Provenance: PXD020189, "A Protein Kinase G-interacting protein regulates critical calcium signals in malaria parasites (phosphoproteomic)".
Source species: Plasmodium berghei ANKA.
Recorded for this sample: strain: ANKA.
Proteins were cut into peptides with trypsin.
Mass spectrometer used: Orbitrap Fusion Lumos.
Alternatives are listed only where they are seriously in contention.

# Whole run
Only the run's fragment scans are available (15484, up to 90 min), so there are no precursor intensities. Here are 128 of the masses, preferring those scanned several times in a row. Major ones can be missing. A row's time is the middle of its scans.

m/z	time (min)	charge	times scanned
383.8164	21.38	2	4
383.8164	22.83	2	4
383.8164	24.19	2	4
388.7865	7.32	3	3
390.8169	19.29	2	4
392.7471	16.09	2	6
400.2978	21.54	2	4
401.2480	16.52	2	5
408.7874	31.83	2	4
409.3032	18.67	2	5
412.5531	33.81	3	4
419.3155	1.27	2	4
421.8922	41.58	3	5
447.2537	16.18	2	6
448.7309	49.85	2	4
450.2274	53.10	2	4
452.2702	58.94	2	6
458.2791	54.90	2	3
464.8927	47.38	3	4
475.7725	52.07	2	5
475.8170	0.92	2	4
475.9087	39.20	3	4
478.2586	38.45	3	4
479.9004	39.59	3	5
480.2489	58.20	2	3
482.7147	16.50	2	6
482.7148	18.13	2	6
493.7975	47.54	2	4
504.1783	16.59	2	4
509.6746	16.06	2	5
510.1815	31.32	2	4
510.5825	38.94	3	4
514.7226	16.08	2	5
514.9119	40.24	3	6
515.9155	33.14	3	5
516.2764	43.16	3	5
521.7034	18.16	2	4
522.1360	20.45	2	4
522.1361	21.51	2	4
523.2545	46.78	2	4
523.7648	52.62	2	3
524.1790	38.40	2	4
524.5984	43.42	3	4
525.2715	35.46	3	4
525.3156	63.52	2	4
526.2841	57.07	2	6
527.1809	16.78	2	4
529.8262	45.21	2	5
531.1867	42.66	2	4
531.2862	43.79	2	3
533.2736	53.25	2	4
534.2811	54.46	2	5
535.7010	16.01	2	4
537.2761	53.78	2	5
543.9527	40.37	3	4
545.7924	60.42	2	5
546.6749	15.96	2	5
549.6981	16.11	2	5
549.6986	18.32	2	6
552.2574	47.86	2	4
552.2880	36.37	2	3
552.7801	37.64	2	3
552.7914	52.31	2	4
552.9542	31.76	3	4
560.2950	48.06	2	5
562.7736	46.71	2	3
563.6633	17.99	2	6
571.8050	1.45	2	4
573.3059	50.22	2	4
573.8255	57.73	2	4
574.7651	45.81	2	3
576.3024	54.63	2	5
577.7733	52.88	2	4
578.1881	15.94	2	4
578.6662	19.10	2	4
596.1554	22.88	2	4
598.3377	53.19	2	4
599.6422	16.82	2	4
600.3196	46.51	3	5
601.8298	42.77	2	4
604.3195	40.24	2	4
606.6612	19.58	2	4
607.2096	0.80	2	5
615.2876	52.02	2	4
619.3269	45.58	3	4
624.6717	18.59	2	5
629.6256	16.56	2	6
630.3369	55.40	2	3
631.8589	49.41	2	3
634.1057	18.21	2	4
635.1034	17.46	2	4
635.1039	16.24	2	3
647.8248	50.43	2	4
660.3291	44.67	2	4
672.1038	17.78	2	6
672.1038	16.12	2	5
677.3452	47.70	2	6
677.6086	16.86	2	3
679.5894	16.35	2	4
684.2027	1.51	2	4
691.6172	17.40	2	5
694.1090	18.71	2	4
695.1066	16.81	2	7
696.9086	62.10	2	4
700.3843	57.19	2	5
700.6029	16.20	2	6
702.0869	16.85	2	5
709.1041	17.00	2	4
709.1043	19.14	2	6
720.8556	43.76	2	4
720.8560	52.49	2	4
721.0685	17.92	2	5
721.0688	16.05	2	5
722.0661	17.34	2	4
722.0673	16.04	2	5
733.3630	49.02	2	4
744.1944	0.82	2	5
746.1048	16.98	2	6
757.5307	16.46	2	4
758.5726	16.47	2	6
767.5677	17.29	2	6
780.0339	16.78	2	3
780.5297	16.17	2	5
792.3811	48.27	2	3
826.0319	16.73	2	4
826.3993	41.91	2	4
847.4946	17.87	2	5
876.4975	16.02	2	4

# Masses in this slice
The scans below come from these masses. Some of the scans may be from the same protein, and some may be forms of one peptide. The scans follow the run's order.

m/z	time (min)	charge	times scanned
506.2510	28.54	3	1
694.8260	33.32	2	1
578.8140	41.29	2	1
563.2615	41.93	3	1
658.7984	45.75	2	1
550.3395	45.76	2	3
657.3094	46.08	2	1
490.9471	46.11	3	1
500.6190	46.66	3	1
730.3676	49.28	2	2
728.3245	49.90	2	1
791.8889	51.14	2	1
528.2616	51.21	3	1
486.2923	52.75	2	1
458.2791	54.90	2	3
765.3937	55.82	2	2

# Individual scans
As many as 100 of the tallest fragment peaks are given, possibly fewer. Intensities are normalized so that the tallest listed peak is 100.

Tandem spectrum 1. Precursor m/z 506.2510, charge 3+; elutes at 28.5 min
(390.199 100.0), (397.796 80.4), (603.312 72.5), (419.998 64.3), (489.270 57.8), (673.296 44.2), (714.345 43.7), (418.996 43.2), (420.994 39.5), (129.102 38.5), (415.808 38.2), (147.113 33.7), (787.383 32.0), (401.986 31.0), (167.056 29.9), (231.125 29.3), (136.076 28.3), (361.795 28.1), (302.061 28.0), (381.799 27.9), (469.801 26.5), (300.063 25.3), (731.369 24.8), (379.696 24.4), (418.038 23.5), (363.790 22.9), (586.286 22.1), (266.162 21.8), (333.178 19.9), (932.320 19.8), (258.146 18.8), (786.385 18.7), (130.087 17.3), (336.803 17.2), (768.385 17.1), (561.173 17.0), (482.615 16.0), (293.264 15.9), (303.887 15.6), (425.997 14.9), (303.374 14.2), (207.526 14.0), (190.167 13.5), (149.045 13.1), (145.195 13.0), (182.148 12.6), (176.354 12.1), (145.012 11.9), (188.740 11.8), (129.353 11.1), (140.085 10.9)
Assignment: KHYDELQNVGGEK
Probability: 99%
Could also be: n/a
From: Structural maintenance of chromosomes protein (PBANKA_1108700, A0A509ALR5)
Assigned peaks: y1 147.113, y3 333.178, y4 390.199, y5 489.270, y6 603.312, y7 731.369, b2 266.162, b5 673.296, b6 786.385, y1-H2O 129.102, y1-NH3 130.087, y2-H2O 258.146, y6-NH3 586.286, y7-NH3 714.345, Imm-Y 136.076

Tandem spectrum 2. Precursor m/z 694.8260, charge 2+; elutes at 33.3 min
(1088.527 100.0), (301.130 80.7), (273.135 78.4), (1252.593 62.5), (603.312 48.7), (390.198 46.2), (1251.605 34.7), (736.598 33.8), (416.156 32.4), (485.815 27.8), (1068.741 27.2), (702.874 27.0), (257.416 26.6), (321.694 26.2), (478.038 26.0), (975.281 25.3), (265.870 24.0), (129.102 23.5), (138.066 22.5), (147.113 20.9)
Against scan 1, the neutral mass is about 128.09 Da lighter. Recurring here: that scan's y1, y4 and y6.
Assignment: HYDELQNVGGEK
Probability: 99%
Could also be: n/a
From: Structural maintenance of chromosomes protein (PBANKA_1108700, A0A509ALR5)
Assigned peaks: y1 147.113, y4 390.198, y6 603.312, y10 1088.527, y11 1251.605, b2 301.130, b3 416.156, y1-H2O 129.102, a2 273.135

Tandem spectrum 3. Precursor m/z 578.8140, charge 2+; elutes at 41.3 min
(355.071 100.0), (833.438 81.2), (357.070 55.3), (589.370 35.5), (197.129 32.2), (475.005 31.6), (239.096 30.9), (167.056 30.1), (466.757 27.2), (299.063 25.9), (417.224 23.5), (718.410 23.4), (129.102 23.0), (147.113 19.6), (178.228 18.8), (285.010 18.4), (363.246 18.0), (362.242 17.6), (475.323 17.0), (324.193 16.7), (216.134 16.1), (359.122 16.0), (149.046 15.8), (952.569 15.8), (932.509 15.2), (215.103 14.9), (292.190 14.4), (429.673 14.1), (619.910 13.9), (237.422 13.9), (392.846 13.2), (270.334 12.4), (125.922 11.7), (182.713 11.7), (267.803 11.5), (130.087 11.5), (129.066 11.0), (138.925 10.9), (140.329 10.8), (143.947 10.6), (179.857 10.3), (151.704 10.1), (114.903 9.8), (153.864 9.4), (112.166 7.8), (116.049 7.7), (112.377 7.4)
Assignment: (pyro)-QIVDENISKK
Probability: 99%
Could also be: n/a
From: Structural maintenance of chromosomes protein (PBANKA_1108700, A0A509ALR5)
Assigned peaks: y1 147.113, y3 362.242, y4 475.323, y5 589.370, y6 718.410, y7 833.438, y7^2+ 417.224, y8 932.509, y8^2+ 466.757, b3 324.193, y1-H2O 129.102, y1-NH3 130.087, a2 197.129, int(DEN) 359.122

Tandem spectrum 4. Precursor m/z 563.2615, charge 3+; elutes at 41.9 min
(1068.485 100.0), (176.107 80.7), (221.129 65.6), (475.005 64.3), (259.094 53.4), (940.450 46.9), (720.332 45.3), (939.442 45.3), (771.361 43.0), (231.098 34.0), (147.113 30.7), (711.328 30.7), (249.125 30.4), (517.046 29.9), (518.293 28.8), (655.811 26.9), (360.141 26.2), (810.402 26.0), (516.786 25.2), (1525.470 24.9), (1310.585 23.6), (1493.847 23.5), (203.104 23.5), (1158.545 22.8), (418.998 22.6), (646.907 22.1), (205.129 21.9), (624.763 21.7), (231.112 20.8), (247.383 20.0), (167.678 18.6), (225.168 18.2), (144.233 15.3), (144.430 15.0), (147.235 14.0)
Assignment: FTEEIEEYEKNEK
Probability: 99%
Could also be: n/a
From: Structural maintenance of chromosomes protein (PBANKA_1108700, A0A509ALR5)
Assigned peaks: y1 147.113, y4 518.293, y6 810.402, y7 939.442, y8 1068.485, y10^2+ 655.811, y11^2+ 720.332, b2 249.125, y11-H2O^2+ 711.328, b2-H2O 231.112, a2 221.129, int(TE-CO) 203.104, int(TE) 231.098, int(EE) 259.094, int(TEE) 360.141, y7 isotope 940.450

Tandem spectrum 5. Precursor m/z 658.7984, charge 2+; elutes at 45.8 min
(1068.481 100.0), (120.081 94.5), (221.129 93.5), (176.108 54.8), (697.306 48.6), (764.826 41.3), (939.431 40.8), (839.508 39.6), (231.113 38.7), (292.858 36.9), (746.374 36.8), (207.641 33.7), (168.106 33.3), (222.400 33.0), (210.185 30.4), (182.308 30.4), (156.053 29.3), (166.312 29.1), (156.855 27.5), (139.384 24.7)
Assignment: FTEEIEEYEK
Probability: 85%
Could also be: n/a
From: Structural maintenance of chromosomes protein (PBANKA_1108700, A0A509ALR5)
Assigned peaks: y5 697.306, y7 939.431, y8 1068.481, b2-H2O 231.113, a2 221.129, Imm-F 120.081

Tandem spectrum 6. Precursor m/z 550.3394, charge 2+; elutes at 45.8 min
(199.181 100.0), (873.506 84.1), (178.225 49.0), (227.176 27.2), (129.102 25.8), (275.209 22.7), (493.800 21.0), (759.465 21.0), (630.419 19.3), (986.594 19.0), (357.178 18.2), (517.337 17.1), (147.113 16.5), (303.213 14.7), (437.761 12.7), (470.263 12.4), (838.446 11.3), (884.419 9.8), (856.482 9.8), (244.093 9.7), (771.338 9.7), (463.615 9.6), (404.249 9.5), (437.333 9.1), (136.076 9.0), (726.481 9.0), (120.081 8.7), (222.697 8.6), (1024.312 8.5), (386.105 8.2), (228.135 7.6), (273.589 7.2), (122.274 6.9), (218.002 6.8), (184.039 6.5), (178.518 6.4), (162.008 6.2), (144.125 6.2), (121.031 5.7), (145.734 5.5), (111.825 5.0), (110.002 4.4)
Assignment: LLNELIEKK
Probability: 99%
Could also be: n/a
From: Structural maintenance of chromosomes protein (PBANKA_1108700, A0A509ALR5)
Assigned peaks: y1 147.113, y2 275.209, y3 404.249, y4 517.337, y5 630.419, y6 759.465, y7 873.506, y8 986.594, y8^2+ 493.800, b2 227.176, b4 470.263, y1-H2O 129.102, y7-NH3 856.482, a2 199.181, int(LN) 228.135, int(NE) 244.093, int(LNE) 357.178

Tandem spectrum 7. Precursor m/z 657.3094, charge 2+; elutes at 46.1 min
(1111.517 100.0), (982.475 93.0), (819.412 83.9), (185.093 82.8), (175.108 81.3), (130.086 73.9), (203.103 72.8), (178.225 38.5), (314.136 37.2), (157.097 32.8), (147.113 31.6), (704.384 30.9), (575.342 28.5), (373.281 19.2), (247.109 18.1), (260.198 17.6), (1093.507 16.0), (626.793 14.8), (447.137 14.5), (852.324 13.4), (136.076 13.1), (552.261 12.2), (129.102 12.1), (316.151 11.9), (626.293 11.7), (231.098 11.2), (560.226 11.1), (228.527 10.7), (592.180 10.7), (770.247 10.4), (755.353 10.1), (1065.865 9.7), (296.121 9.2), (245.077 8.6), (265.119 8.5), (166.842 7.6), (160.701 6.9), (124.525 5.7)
Assignment: TTEYDESDLIK
Probability: 99%
Could also be: n/a
From: Structural maintenance of chromosomes protein (PBANKA_1108700, A0A509ALR5)
Assigned peaks: y1 147.113, y2 260.198, y3 373.281, y5 575.342, y6 704.384, y7 819.412, y8 982.475, y9 1111.517, b2 203.103, y1-H2O 129.102, y1-NH3 130.086, y9-H2O 1093.507, b2-H2O 185.093, b3-H2O 314.136, a2 175.108, int(TE) 231.098, int(DE) 245.077, int(SDL) 316.151, int(DESD) 447.137, Imm-Y 136.076

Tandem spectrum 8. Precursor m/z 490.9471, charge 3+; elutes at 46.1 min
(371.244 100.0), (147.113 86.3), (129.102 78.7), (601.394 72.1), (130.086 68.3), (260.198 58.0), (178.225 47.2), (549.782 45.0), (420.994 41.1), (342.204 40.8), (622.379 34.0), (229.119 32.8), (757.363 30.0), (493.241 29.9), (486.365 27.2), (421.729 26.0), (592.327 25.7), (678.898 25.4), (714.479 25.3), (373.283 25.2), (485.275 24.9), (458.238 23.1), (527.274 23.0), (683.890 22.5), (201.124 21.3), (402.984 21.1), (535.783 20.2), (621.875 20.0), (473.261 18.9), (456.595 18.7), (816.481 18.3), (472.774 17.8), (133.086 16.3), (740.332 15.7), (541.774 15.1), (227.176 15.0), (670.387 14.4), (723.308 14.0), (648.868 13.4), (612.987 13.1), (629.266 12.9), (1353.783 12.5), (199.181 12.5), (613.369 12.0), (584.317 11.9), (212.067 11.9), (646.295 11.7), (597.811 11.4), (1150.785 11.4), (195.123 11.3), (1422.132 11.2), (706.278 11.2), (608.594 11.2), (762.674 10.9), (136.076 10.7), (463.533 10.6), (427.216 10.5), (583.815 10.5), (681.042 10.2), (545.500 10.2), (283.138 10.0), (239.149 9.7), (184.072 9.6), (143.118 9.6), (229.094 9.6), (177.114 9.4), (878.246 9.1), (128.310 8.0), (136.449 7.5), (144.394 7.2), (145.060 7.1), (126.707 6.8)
Assignment: NNERDKIDILLK
Probability: 99%
Could also be: n/a
From: Structural maintenance of chromosomes protein (PBANKA_1108700, A0A509ALR5)
Assigned peaks: y1 147.113, y2 260.198, y3 373.283, y4 486.365, y5 601.394, y6 714.479, y10^2+ 621.875, y11^2+ 678.898, b2 229.094, b5 629.266, b6 757.363, b8^2+ 493.241, b9^2+ 549.782, y1-H2O 129.102, y1-NH3 130.086, y10-NH3^2+ 613.369, y11-NH3^2+ 670.387, b2-NH3 212.067, b6-NH3 740.332, b7-NH3^2+ 427.216, b10-NH3^2+ 597.811, precursor-NH3^3+ 485.275, int(IDI) 342.204

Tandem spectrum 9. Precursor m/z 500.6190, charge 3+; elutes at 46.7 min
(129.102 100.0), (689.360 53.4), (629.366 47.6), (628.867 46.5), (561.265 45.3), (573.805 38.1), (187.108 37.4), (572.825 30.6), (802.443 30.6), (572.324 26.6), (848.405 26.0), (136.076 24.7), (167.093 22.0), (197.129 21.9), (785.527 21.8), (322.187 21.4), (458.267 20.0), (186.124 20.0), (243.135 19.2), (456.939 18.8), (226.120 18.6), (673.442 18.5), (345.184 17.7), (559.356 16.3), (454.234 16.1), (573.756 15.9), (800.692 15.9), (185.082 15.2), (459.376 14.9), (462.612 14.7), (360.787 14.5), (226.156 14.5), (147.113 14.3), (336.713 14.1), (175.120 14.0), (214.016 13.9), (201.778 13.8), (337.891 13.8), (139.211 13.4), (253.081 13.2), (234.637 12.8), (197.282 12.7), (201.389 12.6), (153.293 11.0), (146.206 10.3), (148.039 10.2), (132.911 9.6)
Assignment: DKIDILLKEQER
Probability: 99%
Could also be: n/a
From: Structural maintenance of chromosomes protein (PBANKA_1108700, A0A509ALR5)
Assigned peaks: y1 175.120, y4 561.265, y5 689.360, y5^2+ 345.184, y6 802.443, y7^2+ 458.267, y9^2+ 572.324, y10^2+ 628.867, b2-H2O 226.120, b4-H2O 454.234, y9^2+ isotope 572.825, y10^2+ isotope 629.366

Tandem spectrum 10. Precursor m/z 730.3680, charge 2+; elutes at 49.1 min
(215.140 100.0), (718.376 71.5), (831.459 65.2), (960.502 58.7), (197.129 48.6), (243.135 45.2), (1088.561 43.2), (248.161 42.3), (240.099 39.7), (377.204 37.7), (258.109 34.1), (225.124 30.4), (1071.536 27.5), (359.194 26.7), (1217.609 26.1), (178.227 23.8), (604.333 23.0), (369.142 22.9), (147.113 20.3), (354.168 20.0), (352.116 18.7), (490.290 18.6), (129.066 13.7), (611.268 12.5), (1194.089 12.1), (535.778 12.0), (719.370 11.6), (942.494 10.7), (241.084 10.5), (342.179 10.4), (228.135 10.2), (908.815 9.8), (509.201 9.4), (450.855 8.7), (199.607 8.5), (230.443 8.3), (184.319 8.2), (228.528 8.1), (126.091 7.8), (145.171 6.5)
Assignment: ELEQELNNIETK
Probability: 99%
Could also be: n/a
From: Structural maintenance of chromosomes protein (PBANKA_1108700, A0A509ALR5)
Assigned peaks: y1 147.113, y2 248.161, y3 377.204, y4 490.290, y5 604.333, y6 718.376, y7 831.459, y8 960.502, y9 1088.561, y10 1217.609, b2 243.135, y3-H2O 359.194, y8-H2O 942.494, y9-NH3 1071.536, y9-H2O^2+ 535.778, b2-H2O 225.124, b3-H2O 354.168, b5-H2O 611.268, a2 215.140, int(LN) 228.135, int(EQ-H2O) 240.099, int(EQ) 258.109, int(LNN) 342.179

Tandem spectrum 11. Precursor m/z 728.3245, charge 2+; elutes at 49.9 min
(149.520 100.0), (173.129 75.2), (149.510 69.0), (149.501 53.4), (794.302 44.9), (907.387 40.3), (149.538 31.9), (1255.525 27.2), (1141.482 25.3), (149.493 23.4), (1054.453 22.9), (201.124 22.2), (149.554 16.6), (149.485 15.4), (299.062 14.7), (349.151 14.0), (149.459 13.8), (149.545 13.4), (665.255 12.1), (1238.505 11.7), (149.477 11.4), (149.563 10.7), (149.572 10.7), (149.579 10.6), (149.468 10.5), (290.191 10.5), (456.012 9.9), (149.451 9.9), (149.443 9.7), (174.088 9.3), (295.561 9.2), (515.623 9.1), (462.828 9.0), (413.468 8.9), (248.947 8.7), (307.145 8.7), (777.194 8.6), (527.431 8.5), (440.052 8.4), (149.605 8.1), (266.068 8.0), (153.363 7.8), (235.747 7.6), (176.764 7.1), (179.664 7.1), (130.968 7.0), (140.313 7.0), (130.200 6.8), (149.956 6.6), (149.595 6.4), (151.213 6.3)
Assignment: SINSFIEDNEC(cam)K
Probability: 99%
Could also be: n/a
From: Structural maintenance of chromosomes protein (PBANKA_1108700, A0A509ALR5)
Assigned peaks: y2 307.145, y5 665.255, y6 794.302, y7 907.387, y8 1054.453, y9 1141.482, y10 1255.525, b2 201.124, y10-NH3 1238.505, a2 173.129, int(NSF) 349.151

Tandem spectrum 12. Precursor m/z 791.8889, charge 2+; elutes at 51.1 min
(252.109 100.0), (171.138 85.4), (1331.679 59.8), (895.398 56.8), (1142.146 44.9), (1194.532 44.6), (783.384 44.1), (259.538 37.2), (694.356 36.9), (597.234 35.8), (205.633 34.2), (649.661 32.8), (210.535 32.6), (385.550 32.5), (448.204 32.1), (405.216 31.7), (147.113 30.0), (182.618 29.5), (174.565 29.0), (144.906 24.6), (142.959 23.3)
Assignment: HNSEEINALADLEK
Probability: 90%
Could also be: n/a
From: Structural maintenance of chromosomes protein (PBANKA_1108700, A0A509ALR5)
Assigned peaks: y1 147.113, y12 1331.679, b2 252.109, b5 597.234, b8 895.398, b8^2+ 448.204, b11 1194.532, precursor-NH3^2+ 783.384

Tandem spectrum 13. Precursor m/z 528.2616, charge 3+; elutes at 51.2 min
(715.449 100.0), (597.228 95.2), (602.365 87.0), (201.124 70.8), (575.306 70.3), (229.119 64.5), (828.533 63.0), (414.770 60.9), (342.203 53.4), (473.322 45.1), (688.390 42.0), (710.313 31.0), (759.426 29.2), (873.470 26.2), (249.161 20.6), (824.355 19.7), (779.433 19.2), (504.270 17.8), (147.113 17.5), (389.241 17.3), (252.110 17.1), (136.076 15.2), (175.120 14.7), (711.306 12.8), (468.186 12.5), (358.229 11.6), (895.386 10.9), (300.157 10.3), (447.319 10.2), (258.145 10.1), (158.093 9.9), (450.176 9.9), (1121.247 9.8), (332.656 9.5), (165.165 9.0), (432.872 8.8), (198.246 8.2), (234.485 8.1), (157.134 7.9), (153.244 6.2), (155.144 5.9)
The same neutral mass as scan 12, at another charge and at about the same time. The peaks in common include scan 12's b2, b5, b8 and y1.
Assignment: HNSEEINALADLEK
Probability: 99%
Could also be: n/a
From: Structural maintenance of chromosomes protein (PBANKA_1108700, A0A509ALR5)
Assigned peaks: y1 147.113, y3 389.241, y4 504.270, y5 575.306, y6 688.390, y7 759.426, y8 873.470, b2 252.110, b4 468.186, b5 597.228, b6 710.313, b7 824.355, b8 895.386, y2-H2O 258.145, b4-H2O 450.176, int(LAD) 300.157

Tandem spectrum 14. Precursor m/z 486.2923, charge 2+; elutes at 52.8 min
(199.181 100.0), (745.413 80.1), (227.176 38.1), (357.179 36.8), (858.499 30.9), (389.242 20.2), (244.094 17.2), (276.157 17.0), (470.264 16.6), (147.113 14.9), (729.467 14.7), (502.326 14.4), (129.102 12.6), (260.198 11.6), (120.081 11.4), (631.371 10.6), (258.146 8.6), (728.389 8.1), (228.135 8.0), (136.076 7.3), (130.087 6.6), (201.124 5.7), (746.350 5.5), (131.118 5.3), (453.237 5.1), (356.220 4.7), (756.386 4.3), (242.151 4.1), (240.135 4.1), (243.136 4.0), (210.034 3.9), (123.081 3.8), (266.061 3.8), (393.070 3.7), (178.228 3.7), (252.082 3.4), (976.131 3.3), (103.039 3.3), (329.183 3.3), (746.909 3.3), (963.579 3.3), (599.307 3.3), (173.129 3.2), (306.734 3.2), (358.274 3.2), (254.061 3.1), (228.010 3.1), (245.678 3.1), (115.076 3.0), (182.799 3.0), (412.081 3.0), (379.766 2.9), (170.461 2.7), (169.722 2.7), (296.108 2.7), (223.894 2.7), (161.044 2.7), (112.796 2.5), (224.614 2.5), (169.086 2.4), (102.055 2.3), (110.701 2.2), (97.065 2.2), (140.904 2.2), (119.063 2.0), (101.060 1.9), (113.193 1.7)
Compared with scan 6, the neutral mass is about 128.09 Da lighter. Recurring here: scan 6's b2, b4 and y1. Shifted by that mass: scan 6's y3 to 276.157 (y2 here), y4 to 389.242 (y3 here), y5 to 502.326 (y4 here), y6 to 631.371 (y5 here), y7 to 745.413 (y6 here).
Assignment: LLNELIEK
Probability: 99%
Could also be: n/a
From: Structural maintenance of chromosomes protein (PBANKA_1108700, A0A509ALR5)
Assigned peaks: y1 147.113, y2 276.157, y3 389.242, y4 502.326, y5 631.371, y6 745.413, y7 858.499, b2 227.176, b4 470.264, y1-H2O 129.102, y1-NH3 130.087, y2-H2O 258.146, y6-NH3 728.389, b4-NH3 453.237, a2 199.181, int(LN) 228.135, int(EL) 243.136, int(NE) 244.094, int(ELI) 356.220, int(LNE) 357.179, Imm-E 102.055

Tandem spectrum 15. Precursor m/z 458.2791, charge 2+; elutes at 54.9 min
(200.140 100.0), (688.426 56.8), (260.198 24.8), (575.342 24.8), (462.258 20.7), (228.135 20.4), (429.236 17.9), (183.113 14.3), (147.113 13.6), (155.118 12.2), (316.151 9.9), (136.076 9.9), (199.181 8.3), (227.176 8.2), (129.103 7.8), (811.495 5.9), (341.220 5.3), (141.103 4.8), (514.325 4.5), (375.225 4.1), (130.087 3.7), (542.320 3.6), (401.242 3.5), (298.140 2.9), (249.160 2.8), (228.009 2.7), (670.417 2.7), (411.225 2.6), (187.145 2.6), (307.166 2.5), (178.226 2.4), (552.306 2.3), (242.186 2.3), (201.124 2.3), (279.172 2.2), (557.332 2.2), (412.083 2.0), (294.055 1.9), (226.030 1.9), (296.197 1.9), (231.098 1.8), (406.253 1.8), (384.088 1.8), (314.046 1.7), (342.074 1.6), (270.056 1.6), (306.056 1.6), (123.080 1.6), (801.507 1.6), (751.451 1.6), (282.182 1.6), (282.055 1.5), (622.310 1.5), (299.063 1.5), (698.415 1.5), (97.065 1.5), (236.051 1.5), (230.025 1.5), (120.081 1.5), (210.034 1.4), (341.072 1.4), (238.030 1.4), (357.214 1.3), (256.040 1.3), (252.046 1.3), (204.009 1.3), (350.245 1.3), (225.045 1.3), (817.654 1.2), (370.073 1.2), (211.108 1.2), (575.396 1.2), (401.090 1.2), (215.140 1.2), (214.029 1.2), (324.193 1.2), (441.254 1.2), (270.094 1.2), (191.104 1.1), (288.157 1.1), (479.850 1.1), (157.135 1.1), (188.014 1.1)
Assignment: NILLSDIK
Probability: 99%
Could also be: n/a
From: Structural maintenance of chromosomes protein (PBANKA_1108700, A0A509ALR5)
Assigned peaks: y1 147.113, y2 260.198, y3 375.225, y4 462.258, y5 575.342, y6 688.426, y7 801.507, b2 228.135, b3 341.220, y1-H2O 129.103, y1-NH3 130.087, y2-H2O 242.186, y3-H2O 357.214, y5-H2O 557.332, y5-H2O^2+ 279.172, y6-H2O 670.417, b2-NH3 211.108, b3-NH3 324.193, a2 200.140, int(LS-H2O) 183.113, int(IL-CO) 199.181, int(LS) 201.124, int(IL) 227.176, int(LSD-H2O) 298.140, int(LSD) 316.151, int(LLSD) 429.236

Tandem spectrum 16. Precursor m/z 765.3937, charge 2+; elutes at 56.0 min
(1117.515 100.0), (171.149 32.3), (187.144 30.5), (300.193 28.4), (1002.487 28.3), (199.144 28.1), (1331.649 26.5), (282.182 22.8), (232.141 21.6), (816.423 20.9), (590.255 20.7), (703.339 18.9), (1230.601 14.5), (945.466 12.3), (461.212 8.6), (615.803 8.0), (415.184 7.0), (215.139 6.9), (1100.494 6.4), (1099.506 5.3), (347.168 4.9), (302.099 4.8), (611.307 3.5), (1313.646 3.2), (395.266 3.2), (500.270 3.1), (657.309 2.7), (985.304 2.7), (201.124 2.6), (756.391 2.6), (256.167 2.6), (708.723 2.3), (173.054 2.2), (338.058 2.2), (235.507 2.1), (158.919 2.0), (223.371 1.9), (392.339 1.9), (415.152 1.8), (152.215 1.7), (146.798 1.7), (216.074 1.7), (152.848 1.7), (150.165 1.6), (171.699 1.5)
Assignment: VVTLN(deam)GELIENDGR
Probability: 99%
Could also be: n/a
From: Structural maintenance of chromosomes protein (PBANKA_1108700, A0A509ALR5)
Assigned peaks: y2 232.141, y3 347.168, y4 461.212, y5 590.255, y6 703.339, y7 816.423, y8 945.466, y9 1002.487, y10 1117.515, y11 1230.601, y11^2+ 615.803, y12 1331.649, b2 199.144, b3 300.193, y10-H2O 1099.506, y10-NH3 1100.494, y12-H2O 1313.646, b3-H2O 282.182, b4-H2O 395.266, a2 171.149, precursor-H2O^2+ 756.391, int(N(deam)G) 173.054, int(TL-CO) 187.144, int(VT) 201.124, int(TL) 215.139, int(N(deam)GE) 302.099, int(LN(deam)GE) 415.184

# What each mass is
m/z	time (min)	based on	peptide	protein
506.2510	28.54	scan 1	KHYDELQNVGGEK	Structural maintenance of chromosomes protein (A0A509ALR5)
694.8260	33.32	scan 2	HYDELQNVGGEK	Structural maintenance of chromosomes protein (A0A509ALR5)
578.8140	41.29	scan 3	(pyro)-QIVDENISKK	Structural maintenance of chromosomes protein (A0A509ALR5)
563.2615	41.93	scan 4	FTEEIEEYEKNEK	Structural maintenance of chromosomes protein (A0A509ALR5)
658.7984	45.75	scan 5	FTEEIEEYEK	Structural maintenance of chromosomes protein (A0A509ALR5)
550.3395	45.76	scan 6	LLNELIEKK	Structural maintenance of chromosomes protein (A0A509ALR5)
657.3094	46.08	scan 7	TTEYDESDLIK	Structural maintenance of chromosomes protein (A0A509ALR5)
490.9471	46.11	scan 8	NNERDKIDILLK	Structural maintenance of chromosomes protein (A0A509ALR5)
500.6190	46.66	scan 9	DKIDILLKEQER	Structural maintenance of chromosomes protein (A0A509ALR5)
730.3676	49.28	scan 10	ELEQELNNIETK	Structural maintenance of chromosomes protein (A0A509ALR5)
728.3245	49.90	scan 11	SINSFIEDNEC(cam)K	Structural maintenance of chromosomes protein (A0A509ALR5)
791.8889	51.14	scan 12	HNSEEINALADLEK	Structural maintenance of chromosomes protein (A0A509ALR5)
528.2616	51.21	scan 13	HNSEEINALADLEK	Structural maintenance of chromosomes protein (A0A509ALR5)
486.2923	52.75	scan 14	LLNELIEK	Structural maintenance of chromosomes protein (A0A509ALR5)
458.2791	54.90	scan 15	NILLSDIK	Structural maintenance of chromosomes protein (A0A509ALR5)
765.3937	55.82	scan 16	VVTLN(deam)GELIENDGR	Structural maintenance of chromosomes protein (A0A509ALR5)

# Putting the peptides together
- Scans 1, 2, 3, 4, 5, 6, 7, 8, 9, 10, 11, 12, 13, 14, 15 and 16: 15 peptides of Structural maintenance of chromosomes protein (PBANKA_1108700, A0A509ALR5). These scans cover residues 760-773, 802-812, 832-851, 891-915, 919-931, 956-969, 977-1001 and 1031-1040 of its 1442 residues.